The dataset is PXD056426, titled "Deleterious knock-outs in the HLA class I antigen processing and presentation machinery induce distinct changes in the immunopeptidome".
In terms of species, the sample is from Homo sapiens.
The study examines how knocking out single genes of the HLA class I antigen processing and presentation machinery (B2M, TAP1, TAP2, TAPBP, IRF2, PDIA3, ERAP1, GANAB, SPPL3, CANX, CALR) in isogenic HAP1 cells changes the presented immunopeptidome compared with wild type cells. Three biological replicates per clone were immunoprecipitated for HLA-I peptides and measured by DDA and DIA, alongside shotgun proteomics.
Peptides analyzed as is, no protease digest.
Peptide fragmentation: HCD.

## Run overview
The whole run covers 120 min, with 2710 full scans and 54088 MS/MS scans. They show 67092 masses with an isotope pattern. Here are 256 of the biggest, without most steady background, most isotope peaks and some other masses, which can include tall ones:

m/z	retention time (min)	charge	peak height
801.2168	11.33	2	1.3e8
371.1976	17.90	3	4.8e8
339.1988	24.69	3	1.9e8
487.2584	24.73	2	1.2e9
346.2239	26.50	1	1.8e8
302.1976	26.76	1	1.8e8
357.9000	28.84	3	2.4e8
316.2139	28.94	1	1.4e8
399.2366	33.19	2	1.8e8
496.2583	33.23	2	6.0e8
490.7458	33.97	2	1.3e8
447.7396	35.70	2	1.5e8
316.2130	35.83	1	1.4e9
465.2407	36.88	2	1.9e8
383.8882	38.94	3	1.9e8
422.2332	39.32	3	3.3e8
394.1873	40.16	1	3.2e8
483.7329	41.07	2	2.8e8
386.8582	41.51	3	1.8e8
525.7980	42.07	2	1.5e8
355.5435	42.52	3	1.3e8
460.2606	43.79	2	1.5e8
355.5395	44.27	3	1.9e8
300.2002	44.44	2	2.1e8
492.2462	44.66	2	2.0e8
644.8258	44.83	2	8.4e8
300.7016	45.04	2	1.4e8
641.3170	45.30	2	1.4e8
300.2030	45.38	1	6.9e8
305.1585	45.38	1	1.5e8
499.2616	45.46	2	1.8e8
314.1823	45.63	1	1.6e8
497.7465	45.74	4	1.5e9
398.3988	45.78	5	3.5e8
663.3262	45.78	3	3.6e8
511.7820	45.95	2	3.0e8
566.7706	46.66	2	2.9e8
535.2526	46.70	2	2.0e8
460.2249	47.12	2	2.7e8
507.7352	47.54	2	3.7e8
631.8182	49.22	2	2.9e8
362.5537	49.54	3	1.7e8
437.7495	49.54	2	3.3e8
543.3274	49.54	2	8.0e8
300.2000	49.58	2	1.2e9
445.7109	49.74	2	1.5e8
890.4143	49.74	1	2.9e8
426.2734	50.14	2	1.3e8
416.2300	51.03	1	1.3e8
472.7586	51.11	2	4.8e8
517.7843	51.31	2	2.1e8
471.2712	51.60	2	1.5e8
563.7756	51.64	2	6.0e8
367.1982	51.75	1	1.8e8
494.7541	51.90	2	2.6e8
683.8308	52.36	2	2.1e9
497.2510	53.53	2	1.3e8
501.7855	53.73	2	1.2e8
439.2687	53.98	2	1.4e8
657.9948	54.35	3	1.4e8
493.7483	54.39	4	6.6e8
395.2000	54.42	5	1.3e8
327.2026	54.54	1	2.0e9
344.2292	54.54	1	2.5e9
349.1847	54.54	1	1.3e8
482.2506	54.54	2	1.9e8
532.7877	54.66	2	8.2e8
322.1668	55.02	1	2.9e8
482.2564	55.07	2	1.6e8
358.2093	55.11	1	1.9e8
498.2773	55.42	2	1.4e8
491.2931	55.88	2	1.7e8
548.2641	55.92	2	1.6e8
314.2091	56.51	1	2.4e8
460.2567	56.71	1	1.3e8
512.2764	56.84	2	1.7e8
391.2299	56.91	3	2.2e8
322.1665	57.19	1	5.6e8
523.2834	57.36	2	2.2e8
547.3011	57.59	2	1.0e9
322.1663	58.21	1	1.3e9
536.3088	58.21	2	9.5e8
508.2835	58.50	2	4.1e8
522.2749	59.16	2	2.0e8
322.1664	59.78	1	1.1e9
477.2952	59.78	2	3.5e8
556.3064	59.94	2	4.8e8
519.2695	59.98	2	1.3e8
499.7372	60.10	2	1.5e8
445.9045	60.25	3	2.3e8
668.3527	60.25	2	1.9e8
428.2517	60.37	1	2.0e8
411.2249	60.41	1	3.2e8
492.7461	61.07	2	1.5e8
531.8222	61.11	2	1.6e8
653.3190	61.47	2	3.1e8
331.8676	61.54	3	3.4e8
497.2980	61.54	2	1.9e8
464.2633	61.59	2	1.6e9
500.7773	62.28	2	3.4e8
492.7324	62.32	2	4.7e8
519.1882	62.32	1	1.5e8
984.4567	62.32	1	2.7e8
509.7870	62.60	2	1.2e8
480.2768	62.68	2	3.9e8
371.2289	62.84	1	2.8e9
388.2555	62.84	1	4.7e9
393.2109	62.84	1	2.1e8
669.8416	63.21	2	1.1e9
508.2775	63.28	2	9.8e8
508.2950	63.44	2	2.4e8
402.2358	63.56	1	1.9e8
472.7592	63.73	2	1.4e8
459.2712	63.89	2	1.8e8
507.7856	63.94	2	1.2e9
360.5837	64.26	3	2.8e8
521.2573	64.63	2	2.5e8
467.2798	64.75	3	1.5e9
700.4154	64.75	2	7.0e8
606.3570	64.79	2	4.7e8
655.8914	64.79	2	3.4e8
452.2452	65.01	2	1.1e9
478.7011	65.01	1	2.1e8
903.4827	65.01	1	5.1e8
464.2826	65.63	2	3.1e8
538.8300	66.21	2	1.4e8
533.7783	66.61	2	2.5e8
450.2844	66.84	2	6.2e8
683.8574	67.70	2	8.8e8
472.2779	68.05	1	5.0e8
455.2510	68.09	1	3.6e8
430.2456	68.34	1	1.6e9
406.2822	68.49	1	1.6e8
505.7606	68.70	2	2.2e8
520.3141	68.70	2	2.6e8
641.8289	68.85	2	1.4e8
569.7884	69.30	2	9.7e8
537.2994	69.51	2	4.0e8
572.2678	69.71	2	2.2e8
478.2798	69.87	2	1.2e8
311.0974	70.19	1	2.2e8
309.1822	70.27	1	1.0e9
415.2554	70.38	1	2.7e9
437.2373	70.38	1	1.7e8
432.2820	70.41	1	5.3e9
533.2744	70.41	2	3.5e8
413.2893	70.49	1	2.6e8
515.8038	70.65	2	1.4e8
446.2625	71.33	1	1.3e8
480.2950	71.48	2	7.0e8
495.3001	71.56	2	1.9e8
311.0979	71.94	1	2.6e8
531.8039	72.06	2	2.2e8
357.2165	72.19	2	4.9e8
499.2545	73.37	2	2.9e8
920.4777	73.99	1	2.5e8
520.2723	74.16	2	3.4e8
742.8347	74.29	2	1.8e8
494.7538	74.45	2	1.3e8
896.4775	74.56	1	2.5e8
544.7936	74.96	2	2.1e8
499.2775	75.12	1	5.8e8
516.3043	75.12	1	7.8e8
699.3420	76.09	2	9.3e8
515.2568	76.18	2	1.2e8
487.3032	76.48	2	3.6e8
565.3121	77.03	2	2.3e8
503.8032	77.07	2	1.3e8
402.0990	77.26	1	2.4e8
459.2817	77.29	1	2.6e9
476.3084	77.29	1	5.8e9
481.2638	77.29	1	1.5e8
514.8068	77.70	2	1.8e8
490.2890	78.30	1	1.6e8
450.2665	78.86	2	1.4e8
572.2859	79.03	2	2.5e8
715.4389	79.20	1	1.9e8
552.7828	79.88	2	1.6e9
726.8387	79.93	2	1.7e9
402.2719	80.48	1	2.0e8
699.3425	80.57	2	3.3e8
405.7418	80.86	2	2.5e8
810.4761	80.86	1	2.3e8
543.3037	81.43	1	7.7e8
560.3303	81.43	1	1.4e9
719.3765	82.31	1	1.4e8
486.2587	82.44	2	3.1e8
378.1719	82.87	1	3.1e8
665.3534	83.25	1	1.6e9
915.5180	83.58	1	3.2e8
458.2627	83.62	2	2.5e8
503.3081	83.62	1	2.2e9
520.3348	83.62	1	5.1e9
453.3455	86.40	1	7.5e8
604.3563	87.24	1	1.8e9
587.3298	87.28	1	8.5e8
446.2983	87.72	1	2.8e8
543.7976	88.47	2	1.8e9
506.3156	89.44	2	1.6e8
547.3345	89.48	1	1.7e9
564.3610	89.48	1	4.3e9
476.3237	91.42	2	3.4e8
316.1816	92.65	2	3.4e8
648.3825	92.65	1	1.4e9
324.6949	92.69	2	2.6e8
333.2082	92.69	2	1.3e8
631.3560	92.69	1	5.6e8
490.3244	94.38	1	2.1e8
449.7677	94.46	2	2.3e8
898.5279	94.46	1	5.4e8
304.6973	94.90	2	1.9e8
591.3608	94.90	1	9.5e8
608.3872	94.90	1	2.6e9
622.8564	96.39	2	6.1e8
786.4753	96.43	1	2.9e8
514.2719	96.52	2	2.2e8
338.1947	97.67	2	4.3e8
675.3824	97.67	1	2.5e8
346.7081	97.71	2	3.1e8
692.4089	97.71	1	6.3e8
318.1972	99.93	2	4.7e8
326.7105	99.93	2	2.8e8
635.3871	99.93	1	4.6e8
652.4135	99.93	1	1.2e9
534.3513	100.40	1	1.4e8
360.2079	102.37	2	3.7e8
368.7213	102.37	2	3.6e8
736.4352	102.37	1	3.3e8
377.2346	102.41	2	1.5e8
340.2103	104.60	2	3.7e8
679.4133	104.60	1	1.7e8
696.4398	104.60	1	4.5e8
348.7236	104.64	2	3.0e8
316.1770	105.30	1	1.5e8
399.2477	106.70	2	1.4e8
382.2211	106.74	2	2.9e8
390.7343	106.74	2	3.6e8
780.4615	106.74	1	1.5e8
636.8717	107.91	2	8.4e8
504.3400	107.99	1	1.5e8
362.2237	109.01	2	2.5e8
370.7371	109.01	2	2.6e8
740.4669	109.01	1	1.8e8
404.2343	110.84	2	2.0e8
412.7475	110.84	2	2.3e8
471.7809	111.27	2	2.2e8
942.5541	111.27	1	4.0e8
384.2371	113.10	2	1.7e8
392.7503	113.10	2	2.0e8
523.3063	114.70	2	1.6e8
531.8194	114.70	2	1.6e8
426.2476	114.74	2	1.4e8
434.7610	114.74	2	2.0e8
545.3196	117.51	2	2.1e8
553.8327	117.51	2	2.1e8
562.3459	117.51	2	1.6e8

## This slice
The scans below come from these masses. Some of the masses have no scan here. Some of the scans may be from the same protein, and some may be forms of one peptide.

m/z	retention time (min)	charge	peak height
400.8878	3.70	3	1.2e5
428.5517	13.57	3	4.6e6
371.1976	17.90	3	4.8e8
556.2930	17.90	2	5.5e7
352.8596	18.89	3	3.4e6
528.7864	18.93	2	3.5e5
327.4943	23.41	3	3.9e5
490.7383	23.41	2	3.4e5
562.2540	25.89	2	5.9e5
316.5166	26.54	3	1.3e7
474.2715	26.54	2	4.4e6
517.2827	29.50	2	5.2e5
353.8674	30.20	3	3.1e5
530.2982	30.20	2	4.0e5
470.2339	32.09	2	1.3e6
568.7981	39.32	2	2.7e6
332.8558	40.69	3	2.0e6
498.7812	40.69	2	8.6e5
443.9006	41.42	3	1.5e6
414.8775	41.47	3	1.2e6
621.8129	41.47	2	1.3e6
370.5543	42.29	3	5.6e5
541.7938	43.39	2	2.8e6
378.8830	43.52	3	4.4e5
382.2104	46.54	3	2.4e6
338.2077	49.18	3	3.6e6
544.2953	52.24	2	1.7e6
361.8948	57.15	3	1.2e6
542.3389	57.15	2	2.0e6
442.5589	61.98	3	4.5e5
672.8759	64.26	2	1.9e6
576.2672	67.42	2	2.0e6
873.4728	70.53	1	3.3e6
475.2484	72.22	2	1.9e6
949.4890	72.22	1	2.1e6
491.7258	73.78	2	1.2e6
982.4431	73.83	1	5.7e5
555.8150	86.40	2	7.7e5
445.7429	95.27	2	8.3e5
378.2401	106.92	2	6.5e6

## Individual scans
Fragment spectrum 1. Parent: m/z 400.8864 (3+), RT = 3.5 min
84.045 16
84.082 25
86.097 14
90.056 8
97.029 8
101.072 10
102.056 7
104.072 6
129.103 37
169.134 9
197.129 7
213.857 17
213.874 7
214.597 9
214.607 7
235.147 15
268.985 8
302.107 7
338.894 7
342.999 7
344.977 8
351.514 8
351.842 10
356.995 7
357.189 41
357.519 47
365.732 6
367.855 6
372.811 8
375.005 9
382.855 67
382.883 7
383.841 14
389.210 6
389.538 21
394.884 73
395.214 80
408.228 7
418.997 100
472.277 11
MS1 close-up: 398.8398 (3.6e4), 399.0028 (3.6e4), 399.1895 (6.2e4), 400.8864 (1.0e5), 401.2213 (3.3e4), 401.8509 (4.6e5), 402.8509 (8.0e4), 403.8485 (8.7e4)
Assignment: no confident match

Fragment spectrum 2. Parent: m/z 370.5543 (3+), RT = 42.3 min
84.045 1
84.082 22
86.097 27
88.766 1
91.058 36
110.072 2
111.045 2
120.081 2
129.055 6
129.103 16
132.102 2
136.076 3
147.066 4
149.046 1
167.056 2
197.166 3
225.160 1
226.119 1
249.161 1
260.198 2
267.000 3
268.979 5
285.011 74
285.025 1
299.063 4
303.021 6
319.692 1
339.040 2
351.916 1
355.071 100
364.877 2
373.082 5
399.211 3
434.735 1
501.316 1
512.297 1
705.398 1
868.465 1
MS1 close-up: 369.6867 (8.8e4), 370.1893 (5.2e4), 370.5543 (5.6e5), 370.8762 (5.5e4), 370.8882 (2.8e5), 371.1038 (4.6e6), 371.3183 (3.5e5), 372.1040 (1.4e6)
Assignment: KIYDKAMKL [0.85]
Identified fragments: 84.08 = immonium K-NH3; 86.10 = immonium L/I; 132.10 = y(1); 136.08 = immonium Y; 225.16 = b(2)-NH3; 260.20 = y(2); 364.88 = prec-NH3+++; 434.74 = y(7)++; 705.40 = y(6); 868.47 = y(7)

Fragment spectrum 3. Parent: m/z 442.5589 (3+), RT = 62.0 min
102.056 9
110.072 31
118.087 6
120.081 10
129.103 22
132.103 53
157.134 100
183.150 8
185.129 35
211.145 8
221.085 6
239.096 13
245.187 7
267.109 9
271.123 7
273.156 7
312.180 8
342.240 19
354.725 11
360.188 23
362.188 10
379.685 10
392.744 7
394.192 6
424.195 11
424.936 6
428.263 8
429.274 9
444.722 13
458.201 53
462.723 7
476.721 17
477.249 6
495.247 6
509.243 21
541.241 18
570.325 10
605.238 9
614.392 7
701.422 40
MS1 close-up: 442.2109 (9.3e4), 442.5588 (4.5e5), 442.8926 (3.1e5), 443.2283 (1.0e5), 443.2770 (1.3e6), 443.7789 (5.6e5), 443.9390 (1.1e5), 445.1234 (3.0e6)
Assignment: REGDM(+15.99)PIHELL [0.99]
Identified fragments: 102.06 = immonium E; 110.07 = immonium H; 132.10 = y(1); 245.19 = y(2); 458.20 = b(4); 476.72 = b(8)++; 477.25 = internal PIHE; 541.24 = b(9)++; 605.24 = b(5)
Probably co-isolated: ALSGKSPLL (2+), giving 185.13 = b(2); 342.24 = y(3); 429.27 = y(4); 614.39 = y(6); 701.42 = y(7)

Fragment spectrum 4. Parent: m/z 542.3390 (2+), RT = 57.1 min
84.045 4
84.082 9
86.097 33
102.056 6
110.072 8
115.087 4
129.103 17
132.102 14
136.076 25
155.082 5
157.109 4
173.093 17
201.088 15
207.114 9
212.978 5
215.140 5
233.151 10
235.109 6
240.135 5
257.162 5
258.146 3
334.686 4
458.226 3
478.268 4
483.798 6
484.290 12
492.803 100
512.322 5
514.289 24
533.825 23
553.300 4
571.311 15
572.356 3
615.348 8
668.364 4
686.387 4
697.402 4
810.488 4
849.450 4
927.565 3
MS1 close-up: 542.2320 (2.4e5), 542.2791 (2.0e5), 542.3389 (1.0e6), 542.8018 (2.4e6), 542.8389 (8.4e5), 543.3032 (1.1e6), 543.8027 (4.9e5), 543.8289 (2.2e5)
Assignment: RLLEQGIRV [0.99]
Identified fragments: 84.05 = immonium E-H2O; 86.10 = immonium L/I; 102.06 = immonium E; 257.16 = y(2)-NH3; 483.80 = b(8)++; 512.32 = b(4); 533.83 = prec-NH3++; 572.36 = y(5); 697.40 = b(6); 810.49 = b(7); 927.57 = y(8)
Probably co-isolated: AEEKIPPSTL (2+), giving 132.10 = y(1); 201.09 = b(2); 233.15 = y(2); 458.23 = b(4); 514.29 = y(5); 571.31 = b(5); 668.36 = b(6)

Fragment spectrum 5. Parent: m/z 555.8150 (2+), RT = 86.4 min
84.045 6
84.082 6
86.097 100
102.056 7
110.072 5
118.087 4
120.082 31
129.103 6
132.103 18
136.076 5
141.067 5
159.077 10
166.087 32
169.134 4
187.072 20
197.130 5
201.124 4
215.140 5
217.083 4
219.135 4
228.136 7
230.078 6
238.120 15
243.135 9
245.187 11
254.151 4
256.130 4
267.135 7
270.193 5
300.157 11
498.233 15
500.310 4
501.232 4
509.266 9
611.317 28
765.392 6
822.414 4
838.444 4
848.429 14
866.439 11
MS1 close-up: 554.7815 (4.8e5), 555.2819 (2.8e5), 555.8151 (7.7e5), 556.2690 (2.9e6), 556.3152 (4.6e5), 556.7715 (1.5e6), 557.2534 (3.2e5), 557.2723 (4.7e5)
Assignment: REPDLPGTLL [0.99]
Identified fragments: 84.05 = immonium E-H2O; 86.10 = immonium L/I; 102.06 = immonium E; 132.10 = y(1); 141.07 = internal GT-H2O; 159.08 = internal GT; 197.13 = internal TL-H2O; 215.14 = internal TL; 238.12 = internal PGT-H2O; 245.19 = y(2); 256.13 = internal PGT; 498.23 = b(4); 500.31 = y(5); 611.32 = b(5); 765.39 = b(7); 838.44 = a(8); 848.43 = b(8)-H2O; 866.44 = b(8)

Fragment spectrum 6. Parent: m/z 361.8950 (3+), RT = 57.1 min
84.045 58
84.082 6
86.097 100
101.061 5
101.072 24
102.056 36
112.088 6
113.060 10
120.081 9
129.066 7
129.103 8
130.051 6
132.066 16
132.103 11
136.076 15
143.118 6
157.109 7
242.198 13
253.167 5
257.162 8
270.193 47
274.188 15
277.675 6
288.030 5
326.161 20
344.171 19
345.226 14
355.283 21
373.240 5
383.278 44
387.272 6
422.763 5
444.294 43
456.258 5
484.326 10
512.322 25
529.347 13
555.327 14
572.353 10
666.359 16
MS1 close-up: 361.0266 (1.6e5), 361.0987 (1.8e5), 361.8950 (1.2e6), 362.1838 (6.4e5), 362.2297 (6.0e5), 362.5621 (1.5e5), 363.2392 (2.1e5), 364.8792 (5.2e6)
Assignment: RLLEQGIRV [0.99]
Identified fragments: 84.05 = immonium E-H2O; 86.10 = immonium L/I; 101.07 = immonium Q; 102.06 = immonium E; 112.09 = immonium R-NH3; 242.20 = a(2); 253.17 = b(2)-NH3; 257.16 = y(2)-NH3; 270.19 = b(2); 274.19 = y(2); 355.28 = a(3); 383.28 = b(3); 387.27 = y(3); 444.29 = y(4); 484.33 = a(4); 512.32 = b(4); 555.33 = y(5)-NH3; 572.35 = y(5)

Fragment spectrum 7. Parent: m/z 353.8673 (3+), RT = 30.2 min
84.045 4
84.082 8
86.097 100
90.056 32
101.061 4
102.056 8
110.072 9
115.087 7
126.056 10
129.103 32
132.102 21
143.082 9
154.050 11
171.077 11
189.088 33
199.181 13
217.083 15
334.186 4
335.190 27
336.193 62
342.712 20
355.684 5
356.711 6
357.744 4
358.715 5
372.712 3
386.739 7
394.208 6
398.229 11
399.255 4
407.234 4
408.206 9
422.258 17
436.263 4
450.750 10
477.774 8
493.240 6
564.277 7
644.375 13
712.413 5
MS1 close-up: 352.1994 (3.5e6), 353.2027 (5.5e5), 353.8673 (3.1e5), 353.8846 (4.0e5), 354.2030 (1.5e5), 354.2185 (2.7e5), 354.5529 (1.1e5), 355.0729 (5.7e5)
Assignment: SEAKNRELL [0.99]
Identified fragments: 84.05 = immonium E-H2O; 84.08 = immonium K-NH3; 86.10 = immonium L/I; 102.06 = immonium E; 132.10 = y(1); 189.09 = a(2); 217.08 = b(2); 386.74 = y(6)++; 408.21 = b(7)++; 422.26 = y(7)++; 477.77 = y(8)-H2O++; 644.38 = y(5)

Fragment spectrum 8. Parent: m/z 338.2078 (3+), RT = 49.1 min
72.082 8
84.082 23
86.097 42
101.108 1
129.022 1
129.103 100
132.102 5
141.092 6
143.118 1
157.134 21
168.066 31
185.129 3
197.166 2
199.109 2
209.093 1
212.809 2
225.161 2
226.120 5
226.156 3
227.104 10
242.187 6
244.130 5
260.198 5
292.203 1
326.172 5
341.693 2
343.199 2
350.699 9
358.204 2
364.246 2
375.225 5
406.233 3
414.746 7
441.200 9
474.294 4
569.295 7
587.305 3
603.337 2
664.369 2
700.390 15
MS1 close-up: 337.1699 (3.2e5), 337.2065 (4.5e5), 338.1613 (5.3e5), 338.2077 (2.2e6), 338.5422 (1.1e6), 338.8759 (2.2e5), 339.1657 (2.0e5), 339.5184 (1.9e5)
Assignment: none found

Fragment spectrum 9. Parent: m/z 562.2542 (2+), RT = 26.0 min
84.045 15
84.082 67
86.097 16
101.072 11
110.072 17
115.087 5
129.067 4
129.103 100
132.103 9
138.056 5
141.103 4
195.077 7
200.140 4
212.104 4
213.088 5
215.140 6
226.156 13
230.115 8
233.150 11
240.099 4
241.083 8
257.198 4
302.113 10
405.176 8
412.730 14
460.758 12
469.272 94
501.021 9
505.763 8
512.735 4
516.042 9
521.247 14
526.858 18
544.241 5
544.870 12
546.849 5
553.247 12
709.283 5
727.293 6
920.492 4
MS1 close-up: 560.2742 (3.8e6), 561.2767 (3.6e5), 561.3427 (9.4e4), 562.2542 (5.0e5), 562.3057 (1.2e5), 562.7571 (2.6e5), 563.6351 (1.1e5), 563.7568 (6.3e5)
Assignment: QEDDKQM(+15.99)TL [0.90]
Identified fragments: 84.05 = immonium E-H2O; 84.08 = immonium K-NH3; 86.10 = immonium L/I; 101.07 = a(1); 132.10 = y(1); 215.14 = y(2)-H2O; 230.12 = a(2); 233.15 = y(2); 240.10 = b(2)-H2O; 241.08 = b(2)-NH3; 553.25 = prec-H2O++; 727.29 = b(6)-NH3

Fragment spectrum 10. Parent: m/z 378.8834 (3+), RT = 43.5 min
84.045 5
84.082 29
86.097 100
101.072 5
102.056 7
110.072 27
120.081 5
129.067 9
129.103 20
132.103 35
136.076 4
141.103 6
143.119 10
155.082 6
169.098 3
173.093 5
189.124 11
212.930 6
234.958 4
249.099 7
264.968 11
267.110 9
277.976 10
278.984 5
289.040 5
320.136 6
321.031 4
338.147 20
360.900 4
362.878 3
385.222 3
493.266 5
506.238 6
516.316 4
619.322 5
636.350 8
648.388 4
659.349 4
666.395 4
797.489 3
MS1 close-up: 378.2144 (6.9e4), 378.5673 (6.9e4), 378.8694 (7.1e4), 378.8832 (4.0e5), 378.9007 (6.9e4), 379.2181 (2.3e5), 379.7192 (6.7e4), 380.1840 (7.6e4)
Assignment: AEHPALKAGAGL [0.90]
Identified fragments: 84.05 = immonium E-H2O; 84.08 = immonium K-NH3; 86.10 = immonium L/I; 101.07 = internal AG-CO; 102.06 = immonium E; 110.07 = immonium H; 129.07 = internal AG; 132.10 = y(1); 141.10 = internal PA-CO; 169.10 = internal PA; 173.09 = a(2); 189.12 = y(2); 249.10 = internal EH-H2O; 267.11 = internal EH; 320.14 = b(3)-H2O; 338.15 = b(3); 493.27 = b(11)-H2O++; 506.24 = b(5); 516.32 = y(6); 619.32 = b(6); 797.49 = y(9)

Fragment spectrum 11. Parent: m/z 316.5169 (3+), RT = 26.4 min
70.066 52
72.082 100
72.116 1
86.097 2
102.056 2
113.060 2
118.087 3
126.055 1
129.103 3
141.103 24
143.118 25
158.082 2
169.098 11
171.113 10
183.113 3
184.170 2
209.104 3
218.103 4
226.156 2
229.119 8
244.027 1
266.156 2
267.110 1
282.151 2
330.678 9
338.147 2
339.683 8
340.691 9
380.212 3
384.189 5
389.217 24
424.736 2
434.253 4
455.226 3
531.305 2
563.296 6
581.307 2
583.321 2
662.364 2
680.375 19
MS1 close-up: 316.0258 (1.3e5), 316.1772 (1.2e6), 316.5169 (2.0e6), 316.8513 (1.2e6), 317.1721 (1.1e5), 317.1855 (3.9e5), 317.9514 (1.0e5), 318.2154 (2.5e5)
Assignment: VAPPKAHEV [0.99]
Identified fragments: 70.07 = immonium P; 72.08 = immonium V; 102.06 = immonium E; 118.09 = y(1); 141.10 = internal AP-CO; 143.12 = a(2); 169.10 = internal AP; 171.11 = b(2); 209.10 = internal AH; 226.16 = internal PK; 229.12 = y(2)-H2O; 267.11 = internal HE; 338.15 = internal AHE; 340.69 = y(6)++; 380.21 = y(7)-H2O++; 384.19 = y(3); 389.22 = y(7)++; 424.74 = y(8)++; 434.25 = internal PKAH; 455.23 = y(4); 531.31 = internal PPKAH; 563.30 = internal PKAHE; 583.32 = y(5); 662.36 = y(6)-H2O; 680.38 = y(6)

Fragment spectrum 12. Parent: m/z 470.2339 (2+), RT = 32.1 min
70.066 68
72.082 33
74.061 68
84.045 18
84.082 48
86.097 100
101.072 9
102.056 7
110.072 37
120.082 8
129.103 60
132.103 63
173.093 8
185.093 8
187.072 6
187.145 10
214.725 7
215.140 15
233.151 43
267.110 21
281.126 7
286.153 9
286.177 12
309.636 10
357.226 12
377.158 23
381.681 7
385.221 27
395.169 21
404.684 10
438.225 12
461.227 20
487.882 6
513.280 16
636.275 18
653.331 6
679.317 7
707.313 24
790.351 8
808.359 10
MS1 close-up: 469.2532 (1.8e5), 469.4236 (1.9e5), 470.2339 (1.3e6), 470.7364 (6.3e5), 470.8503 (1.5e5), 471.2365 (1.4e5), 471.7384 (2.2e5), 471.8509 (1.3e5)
Assignment: HEQPSGATL [0.99]
Identified fragments: 70.07 = immonium P; 74.06 = immonium T; 84.05 = immonium E-H2O; 86.10 = immonium L/I; 101.07 = immonium Q; 102.06 = immonium E; 110.07 = immonium H; 132.10 = y(1); 173.09 = internal AT; 185.09 = internal PS; 215.14 = y(2)-H2O; 233.15 = y(2); 267.11 = b(2); 281.13 = b(5)-H2O++; 286.18 = y(3)-H2O; 309.64 = b(6)-H2O++; 377.16 = b(3)-H2O; 395.17 = b(3); 404.68 = b(8)++; 461.23 = prec-H2O++; 636.28 = b(6); 679.32 = a(7); 707.31 = b(7); 790.35 = b(8)-H2O; 808.36 = b(8)

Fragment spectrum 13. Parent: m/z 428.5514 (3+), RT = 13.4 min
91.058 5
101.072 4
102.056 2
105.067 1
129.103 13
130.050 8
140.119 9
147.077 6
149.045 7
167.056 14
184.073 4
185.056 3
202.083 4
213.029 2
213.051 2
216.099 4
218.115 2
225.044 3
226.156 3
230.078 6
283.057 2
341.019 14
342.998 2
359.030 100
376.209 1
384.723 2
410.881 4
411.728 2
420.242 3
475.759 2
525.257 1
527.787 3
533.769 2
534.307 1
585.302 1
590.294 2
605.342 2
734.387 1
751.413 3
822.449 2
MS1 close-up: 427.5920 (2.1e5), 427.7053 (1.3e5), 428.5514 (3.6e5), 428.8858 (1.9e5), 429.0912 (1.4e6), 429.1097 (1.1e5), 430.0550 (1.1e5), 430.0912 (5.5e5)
Assignment: not identified

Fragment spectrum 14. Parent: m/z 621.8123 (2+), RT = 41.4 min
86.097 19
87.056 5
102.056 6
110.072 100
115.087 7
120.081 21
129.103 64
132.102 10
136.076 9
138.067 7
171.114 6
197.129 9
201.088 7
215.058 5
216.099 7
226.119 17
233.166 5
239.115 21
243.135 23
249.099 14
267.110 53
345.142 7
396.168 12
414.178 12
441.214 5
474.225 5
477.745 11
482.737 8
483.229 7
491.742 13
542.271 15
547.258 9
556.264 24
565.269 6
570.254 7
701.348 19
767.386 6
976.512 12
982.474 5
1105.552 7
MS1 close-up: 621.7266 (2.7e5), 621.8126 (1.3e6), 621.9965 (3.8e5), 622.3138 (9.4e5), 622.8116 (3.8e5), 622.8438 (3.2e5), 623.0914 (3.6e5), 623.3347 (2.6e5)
Assignment: HEFKPQSGAEI [0.99]
Identified fragments: 86.10 = immonium L/I; 102.06 = immonium E; 110.07 = immonium H; 120.08 = immonium F; 132.10 = y(1); 201.09 = internal AE; 216.10 = internal QS; 226.12 = internal PQ; 239.12 = a(2); 243.14 = y(2)-H2O; 249.10 = b(2)-H2O; 267.11 = b(2); 345.14 = internal SGAE; 396.17 = b(3)-H2O; 414.18 = b(3); 441.21 = internal PQSGA; 482.74 = b(9)-H2O++; 483.23 = b(9)-NH3++; 491.74 = b(9)++; 542.27 = b(4); 547.26 = b(10)-H2O++; 556.26 = b(10)++; 570.25 = internal PQSGAE; 701.35 = y(7); 767.39 = b(6); 976.51 = y(9); 982.47 = b(9); 1105.55 = y(10)

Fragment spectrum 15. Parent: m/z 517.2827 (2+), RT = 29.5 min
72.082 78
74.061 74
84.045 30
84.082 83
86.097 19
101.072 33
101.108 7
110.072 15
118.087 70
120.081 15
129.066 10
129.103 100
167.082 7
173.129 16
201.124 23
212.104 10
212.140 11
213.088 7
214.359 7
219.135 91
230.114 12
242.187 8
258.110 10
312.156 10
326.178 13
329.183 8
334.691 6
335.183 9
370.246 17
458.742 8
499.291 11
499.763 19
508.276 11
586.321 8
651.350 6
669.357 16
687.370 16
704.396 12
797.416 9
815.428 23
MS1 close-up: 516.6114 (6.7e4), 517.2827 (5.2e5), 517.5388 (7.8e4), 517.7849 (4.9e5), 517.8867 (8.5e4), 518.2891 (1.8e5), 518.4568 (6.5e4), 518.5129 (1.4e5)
Assignment: KLQESTQTV [0.99]
Identified fragments: 72.08 = immonium V; 74.06 = immonium T; 84.05 = immonium E-H2O; 84.08 = immonium K-NH3; 86.10 = immonium L/I; 101.07 = immonium Q; 101.11 = a(1); 118.09 = y(1); 201.12 = y(2)-H2O; 212.10 = internal TQ-H2O; 219.14 = y(2); 230.11 = internal TQ; 242.19 = b(2); 258.11 = internal QE; 329.18 = y(3)-H2O; 335.18 = b(6)-H2O++; 370.25 = b(3); 458.74 = b(8)++; 499.29 = b(4); 508.28 = prec-H2O++; 586.32 = b(5); 669.36 = b(6)-H2O; 687.37 = b(6); 797.42 = b(7)-H2O; 815.43 = b(7)

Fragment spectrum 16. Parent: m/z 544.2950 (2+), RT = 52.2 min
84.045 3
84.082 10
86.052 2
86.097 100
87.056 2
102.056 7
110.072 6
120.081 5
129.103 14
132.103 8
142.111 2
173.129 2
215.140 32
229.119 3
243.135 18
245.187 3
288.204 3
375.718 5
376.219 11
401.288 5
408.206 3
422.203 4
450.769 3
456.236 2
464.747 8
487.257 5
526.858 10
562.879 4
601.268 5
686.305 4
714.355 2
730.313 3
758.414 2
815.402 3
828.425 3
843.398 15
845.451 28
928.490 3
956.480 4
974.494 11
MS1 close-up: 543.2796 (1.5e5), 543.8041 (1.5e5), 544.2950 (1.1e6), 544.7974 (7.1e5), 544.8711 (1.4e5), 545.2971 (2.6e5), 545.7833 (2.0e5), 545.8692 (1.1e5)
Assignment: IESDRQNLL [0.95]
Identified fragments: 84.05 = immonium E-H2O; 86.10 = immonium L/I; 87.06 = immonium N; 102.06 = immonium E; 132.10 = y(1); 215.14 = a(2); 243.14 = b(2); 245.19 = y(2); 422.20 = b(7)++; 758.41 = y(6); 815.40 = a(7); 828.43 = y(7)-NH3; 843.40 = b(7); 845.45 = y(7); 928.49 = a(8); 956.48 = b(8); 974.49 = y(8)

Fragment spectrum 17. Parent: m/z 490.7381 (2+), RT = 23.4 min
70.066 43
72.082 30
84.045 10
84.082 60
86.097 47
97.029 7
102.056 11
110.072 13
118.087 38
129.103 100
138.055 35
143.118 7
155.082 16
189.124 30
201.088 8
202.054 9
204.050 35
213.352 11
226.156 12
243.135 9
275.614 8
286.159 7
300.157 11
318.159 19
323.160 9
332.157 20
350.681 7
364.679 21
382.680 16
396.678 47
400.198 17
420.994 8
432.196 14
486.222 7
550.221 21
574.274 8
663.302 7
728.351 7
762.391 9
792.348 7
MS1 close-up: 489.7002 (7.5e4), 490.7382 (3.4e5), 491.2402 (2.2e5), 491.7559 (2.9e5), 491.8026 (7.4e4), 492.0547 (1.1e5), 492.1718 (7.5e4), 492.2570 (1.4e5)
Assignment: AM(+15.99)HGHLEAV [0.99]
Identified fragments: 72.08 = immonium V; 84.05 = immonium E-H2O; 86.10 = immonium L/I; 102.06 = immonium E; 110.07 = immonium H; 118.09 = y(1); 155.08 = b(2)-CH4SO; 189.12 = y(2); 275.61 = b(5)++; 300.16 = y(3)-H2O; 332.16 = b(6)++; 396.68 = b(7)++; 432.20 = b(8)++; 486.22 = b(5)-CH4SO; 550.22 = b(5); 663.30 = b(6); 728.35 = b(7)-CH4SO; 762.39 = y(7); 792.35 = b(7)

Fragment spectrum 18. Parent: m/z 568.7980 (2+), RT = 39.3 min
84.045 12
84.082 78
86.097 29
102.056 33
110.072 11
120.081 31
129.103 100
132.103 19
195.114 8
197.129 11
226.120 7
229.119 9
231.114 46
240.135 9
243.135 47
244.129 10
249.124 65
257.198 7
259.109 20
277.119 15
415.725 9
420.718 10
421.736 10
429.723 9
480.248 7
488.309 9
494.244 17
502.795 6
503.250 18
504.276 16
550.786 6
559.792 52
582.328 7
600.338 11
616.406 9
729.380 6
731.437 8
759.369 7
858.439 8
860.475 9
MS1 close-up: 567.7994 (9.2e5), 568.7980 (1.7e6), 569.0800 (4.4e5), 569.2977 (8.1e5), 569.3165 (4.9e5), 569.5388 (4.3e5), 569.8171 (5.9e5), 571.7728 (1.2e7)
Assignment: EFEDKKVEL [0.99]
Identified fragments: 84.05 = immonium E-H2O; 84.08 = immonium K-NH3; 86.10 = immonium L/I; 102.06 = a(1); 120.08 = immonium F; 132.10 = y(1); 229.12 = internal VE; 243.14 = y(2)-H2O; 244.13 = internal DK; 249.12 = a(2); 257.20 = internal KK; 259.11 = b(2)-H2O; 277.12 = b(2); 421.74 = y(7)-H2O++; 429.72 = b(7)-H2O++; 488.31 = y(4); 494.24 = b(8)-H2O++; 503.25 = b(8)++; 504.28 = y(8)++; 559.79 = prec-H2O++; 616.41 = y(5); 731.44 = y(6); 759.37 = b(6)-H2O; 858.44 = b(7)-H2O; 860.48 = y(7)

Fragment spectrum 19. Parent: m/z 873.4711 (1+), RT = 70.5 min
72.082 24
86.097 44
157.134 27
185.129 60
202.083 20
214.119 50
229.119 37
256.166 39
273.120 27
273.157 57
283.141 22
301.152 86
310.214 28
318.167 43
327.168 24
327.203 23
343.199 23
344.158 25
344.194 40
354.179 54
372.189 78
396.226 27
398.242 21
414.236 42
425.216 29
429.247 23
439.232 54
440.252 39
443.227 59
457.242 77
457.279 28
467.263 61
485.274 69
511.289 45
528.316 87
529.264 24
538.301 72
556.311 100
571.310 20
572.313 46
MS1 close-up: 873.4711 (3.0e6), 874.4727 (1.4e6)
Assignment: ALASGGVLDA [0.99]
Identified fragments: 72.08 = immonium V; 86.10 = immonium L/I; 157.13 = a(2); 185.13 = b(2); 202.08 = internal SGG; 214.12 = internal GGV; 256.17 = b(3); 273.12 = internal ASGG; 301.15 = internal SGGV; 318.17 = y(3); 327.20 = internal GGVL; 343.20 = b(4); 429.25 = a(6); 439.23 = b(6)-H2O; 457.24 = b(6); 528.32 = a(7); 538.30 = b(7)-H2O; 556.31 = b(7)

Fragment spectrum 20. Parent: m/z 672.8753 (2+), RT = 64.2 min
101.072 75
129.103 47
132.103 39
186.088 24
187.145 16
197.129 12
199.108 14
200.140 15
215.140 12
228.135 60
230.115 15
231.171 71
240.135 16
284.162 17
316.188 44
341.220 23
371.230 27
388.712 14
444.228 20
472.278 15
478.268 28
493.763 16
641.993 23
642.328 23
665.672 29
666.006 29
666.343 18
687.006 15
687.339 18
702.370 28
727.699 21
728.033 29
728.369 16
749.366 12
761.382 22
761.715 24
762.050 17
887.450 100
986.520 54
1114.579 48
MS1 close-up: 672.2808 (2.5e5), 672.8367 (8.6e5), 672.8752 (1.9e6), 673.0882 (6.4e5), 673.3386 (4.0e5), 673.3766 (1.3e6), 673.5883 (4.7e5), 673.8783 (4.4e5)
Assignment: KEITTEGQVQVL [0.99]
Identified fragments: 101.07 = immonium Q; 132.10 = y(1); 231.17 = y(2); 240.14 = b(2)-H2O; 316.19 = internal ITT; 341.22 = y(3)-H2O; 371.23 = b(3); 444.23 = b(8)++; 472.28 = b(4); 493.76 = b(9)++; 702.37 = b(6); 887.45 = b(8); 986.52 = b(9); 1114.58 = b(10)

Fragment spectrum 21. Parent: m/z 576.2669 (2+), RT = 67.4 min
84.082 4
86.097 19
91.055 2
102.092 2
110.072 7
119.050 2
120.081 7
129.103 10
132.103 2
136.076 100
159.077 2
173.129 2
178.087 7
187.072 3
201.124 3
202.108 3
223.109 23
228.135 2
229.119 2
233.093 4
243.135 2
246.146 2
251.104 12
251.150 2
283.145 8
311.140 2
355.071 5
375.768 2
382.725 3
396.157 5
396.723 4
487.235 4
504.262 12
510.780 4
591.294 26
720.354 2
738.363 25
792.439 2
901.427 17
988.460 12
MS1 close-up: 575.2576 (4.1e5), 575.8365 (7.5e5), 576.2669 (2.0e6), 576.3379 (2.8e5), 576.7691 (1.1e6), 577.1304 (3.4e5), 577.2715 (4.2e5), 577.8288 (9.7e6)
Assignment: YSYFSPRTM [0.99]
Identified fragments: 120.08 = immonium F; 136.08 = immonium Y; 223.11 = a(2); 233.09 = b(2)-H2O; 251.10 = b(2); 283.15 = internal YF-CO; 311.14 = internal YF; 396.16 = b(3)-H2O; 487.24 = y(4)-NH3; 504.26 = y(4); 591.29 = y(5); 720.35 = y(6)-H2O; 738.36 = y(6); 901.43 = b(7); 988.46 = y(8)

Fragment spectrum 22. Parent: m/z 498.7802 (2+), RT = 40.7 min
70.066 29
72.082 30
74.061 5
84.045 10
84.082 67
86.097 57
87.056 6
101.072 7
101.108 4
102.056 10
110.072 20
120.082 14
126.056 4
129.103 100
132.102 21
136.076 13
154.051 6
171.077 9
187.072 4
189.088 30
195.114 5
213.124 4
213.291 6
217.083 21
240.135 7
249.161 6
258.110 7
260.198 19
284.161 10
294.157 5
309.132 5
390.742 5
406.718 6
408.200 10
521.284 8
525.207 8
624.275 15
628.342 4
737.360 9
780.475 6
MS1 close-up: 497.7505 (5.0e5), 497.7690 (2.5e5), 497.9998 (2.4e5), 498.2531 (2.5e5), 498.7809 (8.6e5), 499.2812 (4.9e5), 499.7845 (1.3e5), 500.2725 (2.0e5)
Assignment: SENGHVIKL [0.99]
Identified fragments: 72.08 = immonium V; 84.05 = immonium E-H2O; 84.08 = immonium K-NH3; 86.10 = immonium L/I; 87.06 = immonium N; 101.11 = immonium K; 102.06 = immonium E; 110.07 = immonium H; 132.10 = y(1); 189.09 = a(2); 217.08 = b(2); 260.20 = y(2); 294.16 = internal GHV; 309.13 = internal NGH; 390.74 = y(7)++; 408.20 = internal NGHV; 525.21 = b(5); 624.28 = b(6); 737.36 = b(7); 780.48 = y(7)

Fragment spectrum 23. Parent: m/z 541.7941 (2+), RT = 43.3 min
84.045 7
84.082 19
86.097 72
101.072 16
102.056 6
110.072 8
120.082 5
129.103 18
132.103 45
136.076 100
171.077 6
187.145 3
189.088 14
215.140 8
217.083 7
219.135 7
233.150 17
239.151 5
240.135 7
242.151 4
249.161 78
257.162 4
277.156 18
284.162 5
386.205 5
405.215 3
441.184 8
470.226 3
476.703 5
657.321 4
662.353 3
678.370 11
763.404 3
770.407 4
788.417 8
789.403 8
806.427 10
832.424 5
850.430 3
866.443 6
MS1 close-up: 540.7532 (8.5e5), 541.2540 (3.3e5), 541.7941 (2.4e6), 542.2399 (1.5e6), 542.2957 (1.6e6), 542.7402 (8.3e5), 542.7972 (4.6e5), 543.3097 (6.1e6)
Assignment: YLQKETSTL [0.99]
Identified fragments: 84.05 = immonium E-H2O; 84.08 = immonium K-NH3; 86.10 = immonium L/I; 101.07 = immonium Q; 102.06 = immonium E; 132.10 = y(1); 136.08 = immonium Y; 171.08 = internal TS-H2O; 189.09 = internal TS; 215.14 = y(2)-H2O; 233.15 = y(2); 242.15 = internal LQ; 249.16 = a(2); 257.16 = internal QK; 277.16 = b(2); 386.21 = internal QKE; 405.22 = b(3); 662.35 = b(5); 678.37 = y(6); 763.40 = b(6); 788.42 = y(7)-H2O; 789.40 = y(7)-NH3; 806.43 = y(7); 832.42 = b(7)-H2O; 850.43 = b(7)

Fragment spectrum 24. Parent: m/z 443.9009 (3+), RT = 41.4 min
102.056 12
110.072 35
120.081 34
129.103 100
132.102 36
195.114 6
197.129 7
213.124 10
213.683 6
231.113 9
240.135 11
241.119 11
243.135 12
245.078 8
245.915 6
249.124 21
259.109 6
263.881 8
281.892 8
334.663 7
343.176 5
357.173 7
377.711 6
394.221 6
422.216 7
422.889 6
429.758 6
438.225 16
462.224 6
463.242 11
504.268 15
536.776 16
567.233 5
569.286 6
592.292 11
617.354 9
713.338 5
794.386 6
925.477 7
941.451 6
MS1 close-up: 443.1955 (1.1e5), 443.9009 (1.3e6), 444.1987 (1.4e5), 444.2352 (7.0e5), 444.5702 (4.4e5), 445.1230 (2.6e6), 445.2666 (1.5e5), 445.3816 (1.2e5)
Assignment: KEFGGGHIKDEL [0.99]
Identified fragments: 102.06 = immonium E; 110.07 = immonium H; 120.08 = immonium F; 132.10 = y(1); 240.14 = b(2)-H2O; 241.12 = b(2)-NH3; 243.14 = y(2)-H2O; 245.08 = internal DE; 357.17 = b(7)++; 377.71 = y(6)++; 438.23 = prec-NH3+++; 463.24 = y(9)++; 504.27 = y(4); 536.78 = y(10)++; 592.29 = y(11)-H2O++; 617.35 = y(5); 713.34 = b(7); 925.48 = y(9)

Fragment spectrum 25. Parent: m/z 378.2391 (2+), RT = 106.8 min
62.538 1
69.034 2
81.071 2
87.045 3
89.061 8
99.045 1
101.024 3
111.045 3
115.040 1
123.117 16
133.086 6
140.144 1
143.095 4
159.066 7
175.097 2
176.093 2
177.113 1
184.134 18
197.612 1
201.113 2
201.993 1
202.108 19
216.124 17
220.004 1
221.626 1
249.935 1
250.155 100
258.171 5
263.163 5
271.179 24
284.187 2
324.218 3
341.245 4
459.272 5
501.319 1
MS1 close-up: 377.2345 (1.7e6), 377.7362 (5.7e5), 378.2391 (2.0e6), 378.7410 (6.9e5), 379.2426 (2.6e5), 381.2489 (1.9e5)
Assignment: not identified

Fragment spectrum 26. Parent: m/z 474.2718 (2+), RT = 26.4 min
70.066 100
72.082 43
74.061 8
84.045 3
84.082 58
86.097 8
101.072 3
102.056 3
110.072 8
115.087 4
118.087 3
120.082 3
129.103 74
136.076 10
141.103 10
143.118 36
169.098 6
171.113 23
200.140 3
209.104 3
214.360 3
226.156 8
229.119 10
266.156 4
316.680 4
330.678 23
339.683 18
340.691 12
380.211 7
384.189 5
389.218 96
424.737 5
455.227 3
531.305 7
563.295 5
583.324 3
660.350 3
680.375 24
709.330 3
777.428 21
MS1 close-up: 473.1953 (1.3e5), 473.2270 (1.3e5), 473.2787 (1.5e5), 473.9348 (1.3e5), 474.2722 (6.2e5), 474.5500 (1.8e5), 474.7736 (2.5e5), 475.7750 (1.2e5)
Same neutral mass as scan 11, at another charge and at about the same time. Shared peaks include that scan's y(1), y(3), y(4), y(5), y(6), y(6)++, y(7)++ and y(8)++.
Assignment: VAPPKAHEV [0.99]
Identified fragments: 70.07 = immonium P; 72.08 = immonium V; 84.05 = immonium E-H2O; 84.08 = immonium K-NH3; 102.06 = immonium E; 110.07 = immonium H; 118.09 = y(1); 141.10 = internal AP-CO; 143.12 = a(2); 169.10 = internal AP; 171.11 = b(2); 200.14 = internal KA; 209.10 = internal AH; 226.16 = internal PK; 229.12 = y(2)-H2O; 340.69 = y(6)++; 380.21 = y(7)-H2O++; 384.19 = y(3); 389.22 = y(7)++; 424.74 = y(8)++; 455.23 = y(4); 531.31 = internal PPKAH; 563.30 = internal PKAHE; 583.32 = y(5); 660.35 = internal PPKAHE; 680.38 = y(6); 777.43 = y(7)

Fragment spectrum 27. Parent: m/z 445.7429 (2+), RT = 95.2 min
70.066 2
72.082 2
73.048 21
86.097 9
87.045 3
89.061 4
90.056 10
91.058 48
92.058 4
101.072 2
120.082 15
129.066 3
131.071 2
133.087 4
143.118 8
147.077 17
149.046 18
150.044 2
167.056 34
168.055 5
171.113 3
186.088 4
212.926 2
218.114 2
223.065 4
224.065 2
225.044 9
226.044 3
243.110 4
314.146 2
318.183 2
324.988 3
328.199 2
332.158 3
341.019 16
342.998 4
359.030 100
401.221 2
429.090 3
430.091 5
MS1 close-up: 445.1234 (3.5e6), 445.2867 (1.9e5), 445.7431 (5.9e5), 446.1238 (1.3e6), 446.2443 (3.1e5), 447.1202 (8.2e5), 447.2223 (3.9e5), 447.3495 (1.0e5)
Assignment: GLFAGLGGAGA [0.99]
Identified fragments: 86.10 = immonium L/I; 90.06 = y(1); 120.08 = immonium F; 129.07 = y(2)-H2O; 143.12 = a(2); 147.08 = y(2); 171.11 = b(2); 218.11 = y(3); 318.18 = b(3); 332.16 = y(5)

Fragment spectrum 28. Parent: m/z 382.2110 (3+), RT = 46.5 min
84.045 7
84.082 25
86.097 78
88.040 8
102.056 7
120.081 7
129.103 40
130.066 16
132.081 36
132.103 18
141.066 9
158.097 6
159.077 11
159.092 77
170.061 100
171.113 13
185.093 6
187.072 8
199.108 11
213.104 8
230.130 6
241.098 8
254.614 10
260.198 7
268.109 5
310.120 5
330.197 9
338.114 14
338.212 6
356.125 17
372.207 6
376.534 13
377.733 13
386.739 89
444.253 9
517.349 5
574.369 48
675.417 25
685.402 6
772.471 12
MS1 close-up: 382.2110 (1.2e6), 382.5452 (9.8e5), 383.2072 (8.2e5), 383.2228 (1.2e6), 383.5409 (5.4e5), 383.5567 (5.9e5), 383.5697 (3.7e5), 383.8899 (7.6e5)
Assignment: WADPTGTRKL [0.99]
Identified fragments: 84.08 = immonium K-NH3; 86.10 = immonium L/I; 88.04 = immonium D; 132.10 = y(1); 141.07 = internal TG-H2O; 159.08 = internal TG; 159.09 = immonium W; 171.11 = internal PT-CO; 187.07 = internal AD; 199.11 = internal PT; 230.13 = a(2); 260.20 = y(2); 338.21 = y(6)++; 376.53 = prec-NH3+++; 377.73 = y(7)-H2O++; 386.74 = y(7)++; 444.25 = y(8)++; 517.35 = y(4); 574.37 = y(5); 675.42 = y(6); 772.47 = y(7)

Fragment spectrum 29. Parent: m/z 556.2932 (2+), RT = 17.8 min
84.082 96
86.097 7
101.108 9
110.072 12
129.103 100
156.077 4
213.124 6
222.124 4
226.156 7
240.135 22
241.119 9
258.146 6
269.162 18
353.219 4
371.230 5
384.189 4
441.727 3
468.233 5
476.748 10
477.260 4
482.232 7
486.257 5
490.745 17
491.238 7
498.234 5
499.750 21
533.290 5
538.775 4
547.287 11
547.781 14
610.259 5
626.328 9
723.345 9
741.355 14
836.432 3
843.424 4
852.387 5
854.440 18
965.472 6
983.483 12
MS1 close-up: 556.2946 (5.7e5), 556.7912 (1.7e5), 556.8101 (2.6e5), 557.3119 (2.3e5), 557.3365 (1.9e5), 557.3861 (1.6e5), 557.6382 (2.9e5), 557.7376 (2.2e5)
Assignment: KEIDKNDHL [0.99]
Identified fragments: 84.08 = immonium K-NH3; 86.10 = immonium L/I; 101.11 = a(1); 110.07 = immonium H; 240.14 = b(2)-H2O; 241.12 = b(2)-NH3; 258.15 = b(2); 269.16 = y(2); 353.22 = b(3)-H2O; 371.23 = b(3); 384.19 = y(3); 482.23 = b(8)-NH3++; 486.26 = b(4); 490.75 = b(8)++; 498.23 = y(4); 547.29 = prec-H2O++; 547.78 = prec-NH3++; 626.33 = y(5); 723.35 = y(6)-H2O; 741.36 = y(6); 836.43 = y(7)-H2O; 843.42 = b(7); 854.44 = y(7); 965.47 = y(8)-H2O; 983.48 = y(8)

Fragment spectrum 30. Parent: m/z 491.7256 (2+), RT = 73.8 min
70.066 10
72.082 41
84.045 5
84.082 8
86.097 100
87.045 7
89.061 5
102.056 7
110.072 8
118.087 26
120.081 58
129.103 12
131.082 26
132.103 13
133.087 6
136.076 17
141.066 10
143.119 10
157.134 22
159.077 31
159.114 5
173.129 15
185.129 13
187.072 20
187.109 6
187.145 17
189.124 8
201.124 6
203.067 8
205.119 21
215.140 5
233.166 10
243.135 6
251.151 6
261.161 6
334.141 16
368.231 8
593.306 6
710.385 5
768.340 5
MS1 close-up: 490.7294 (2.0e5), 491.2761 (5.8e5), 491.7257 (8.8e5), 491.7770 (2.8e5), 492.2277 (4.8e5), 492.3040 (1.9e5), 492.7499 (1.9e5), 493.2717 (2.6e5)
Assignment: GEFLESDSV [0.95]
Identified fragments: 72.08 = immonium V; 84.05 = immonium E-H2O; 86.10 = immonium L/I; 102.06 = immonium E; 118.09 = y(1); 120.08 = immonium F; 159.08 = a(2); 187.07 = b(2); 187.11 = y(2)-H2O; 203.07 = internal SD; 205.12 = y(2); 215.14 = internal LE-CO; 233.17 = internal FL-CO; 243.14 = internal LE; 261.16 = internal FL; 334.14 = b(3)

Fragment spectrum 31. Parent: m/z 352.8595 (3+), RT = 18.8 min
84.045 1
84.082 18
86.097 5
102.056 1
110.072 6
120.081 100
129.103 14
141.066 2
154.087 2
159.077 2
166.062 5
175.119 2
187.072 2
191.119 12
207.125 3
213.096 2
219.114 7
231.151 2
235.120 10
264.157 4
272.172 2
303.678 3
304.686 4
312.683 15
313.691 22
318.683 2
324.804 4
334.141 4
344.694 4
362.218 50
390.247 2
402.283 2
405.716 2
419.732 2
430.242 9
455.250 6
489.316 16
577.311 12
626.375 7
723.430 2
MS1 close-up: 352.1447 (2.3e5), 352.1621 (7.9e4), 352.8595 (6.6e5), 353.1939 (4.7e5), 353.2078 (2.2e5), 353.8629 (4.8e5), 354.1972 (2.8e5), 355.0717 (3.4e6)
Assignment: FADPHSKRV [0.99]
Identified fragments: 84.08 = immonium K-NH3; 110.07 = immonium H; 120.08 = immonium F; 159.08 = internal AD-CO; 187.07 = internal AD; 191.12 = a(2); 207.13 = internal PH-CO; 219.11 = b(2); 235.12 = internal PH; 304.69 = y(5)-H2O++; 313.69 = y(5)++; 334.14 = b(3); 362.22 = y(6)++; 402.28 = y(3); 419.73 = y(7)++; 455.25 = y(8)++; 489.32 = y(4); 626.38 = y(5); 723.43 = y(6)

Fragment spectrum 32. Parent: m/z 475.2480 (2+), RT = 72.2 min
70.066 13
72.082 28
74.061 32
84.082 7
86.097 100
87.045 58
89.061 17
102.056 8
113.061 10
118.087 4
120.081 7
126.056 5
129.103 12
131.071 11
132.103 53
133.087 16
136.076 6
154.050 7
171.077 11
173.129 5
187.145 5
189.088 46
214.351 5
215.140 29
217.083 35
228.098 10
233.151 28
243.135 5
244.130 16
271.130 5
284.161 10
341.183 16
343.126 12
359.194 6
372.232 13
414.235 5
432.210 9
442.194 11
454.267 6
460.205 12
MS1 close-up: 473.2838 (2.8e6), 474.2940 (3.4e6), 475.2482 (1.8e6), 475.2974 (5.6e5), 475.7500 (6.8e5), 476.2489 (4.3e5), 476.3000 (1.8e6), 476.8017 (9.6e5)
Assignment: SESGVIGSTL [0.90]
Identified fragments: 72.08 = immonium V; 74.06 = immonium T; 86.10 = immonium L/I; 102.06 = immonium E; 132.10 = y(1); 189.09 = a(2); 215.14 = y(2)-H2O; 217.08 = b(2); 233.15 = y(2); 244.13 = internal SGV; 343.13 = b(4)-H2O; 359.19 = y(4)-H2O; 432.21 = a(5); 442.19 = b(5)-H2O; 460.21 = b(5)

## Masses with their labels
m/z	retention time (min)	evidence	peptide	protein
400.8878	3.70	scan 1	unknown	-
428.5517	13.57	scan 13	unknown	-
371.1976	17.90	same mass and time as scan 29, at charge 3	KEIDKNDHL	MAGED2
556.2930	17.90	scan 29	KEIDKNDHL	MAGED2
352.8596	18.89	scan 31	FADPHSKRV	CLASP1
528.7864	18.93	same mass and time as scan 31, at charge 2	FADPHSKRV	CLASP1
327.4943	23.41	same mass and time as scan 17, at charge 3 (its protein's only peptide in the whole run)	AM(+15.99)HGHLEAV	ANKRD16 (rests on one peptide)
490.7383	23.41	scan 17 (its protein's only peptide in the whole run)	AM(+15.99)HGHLEAV	ANKRD16 (rests on one peptide)
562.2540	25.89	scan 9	QEDDKQM(+15.99)TL	MDN1
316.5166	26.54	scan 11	VAPPKAHEV	ADH5 (or a close relative)
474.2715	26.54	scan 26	VAPPKAHEV	ADH5 (or a close relative)
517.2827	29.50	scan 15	KLQESTQTV	CDC42BPB (or a close relative)
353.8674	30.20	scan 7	SEAKNRELL	CDC42BPB
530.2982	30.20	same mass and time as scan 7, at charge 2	SEAKNRELL	CDC42BPB
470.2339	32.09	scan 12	HEQPSGATL	MTSS2
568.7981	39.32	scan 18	EFEDKKVEL	SUDS3
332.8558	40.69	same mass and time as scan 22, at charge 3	SENGHVIKL	DPP10
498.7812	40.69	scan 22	SENGHVIKL	DPP10
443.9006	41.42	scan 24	KEFGGGHIKDEL	TWF2
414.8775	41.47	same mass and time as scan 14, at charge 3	HEFKPQSGAEI	BUB1
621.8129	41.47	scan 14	HEFKPQSGAEI	BUB1
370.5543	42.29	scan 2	KIYDKAMKL	DLG3
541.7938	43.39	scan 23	YLQKETSTL	LARP4
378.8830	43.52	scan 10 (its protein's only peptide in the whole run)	AEHPALKAGAGL	SOX21 (rests on one peptide)
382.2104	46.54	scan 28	WADPTGTRKL	VPS13C
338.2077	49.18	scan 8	unknown	-
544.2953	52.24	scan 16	IESDRQNLL	CDCA8
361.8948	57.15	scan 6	RLLEQGIRV	POLD1
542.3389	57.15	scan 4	RLLEQGIRV	POLD1
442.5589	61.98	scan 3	REGDM(+15.99)PIHELL	MIER1
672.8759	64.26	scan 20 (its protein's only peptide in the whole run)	KEITTEGQVQVL	IPO11 (rests on one peptide)
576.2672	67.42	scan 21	YSYFSPRTM	NCAPH
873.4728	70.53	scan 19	ALASGGVLDA	B4GAT1
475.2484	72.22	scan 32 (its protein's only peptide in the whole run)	SESGVIGSTL	LIN54 (rests on one peptide)
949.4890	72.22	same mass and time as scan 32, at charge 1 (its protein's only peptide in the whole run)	SESGVIGSTL	LIN54 (rests on one peptide)
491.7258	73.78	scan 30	GEFLESDSV	NES
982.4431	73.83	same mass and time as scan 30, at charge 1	GEFLESDSV	NES
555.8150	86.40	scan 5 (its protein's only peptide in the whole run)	REPDLPGTLL	GDPGP1 (rests on one peptide)
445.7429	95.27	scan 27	GLFAGLGGAGA	MAGED2
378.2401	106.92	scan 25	unknown	-

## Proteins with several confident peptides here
- Scans 7 and 15: 2 peptides of Serine/threonine-protein kinase MRCK beta (CDC42BPB, Q9Y5S2). These scans cover residues 460-468 and 914-922 of its 1711 residues. 1 of the peptides could also come from a close relative.
- Scans 27 and 29: 2 peptides of Melanoma-associated antigen D2 (MAGED2, Q9UNF1). These scans cover residues 337-345 and 582-592 of its 606 residues.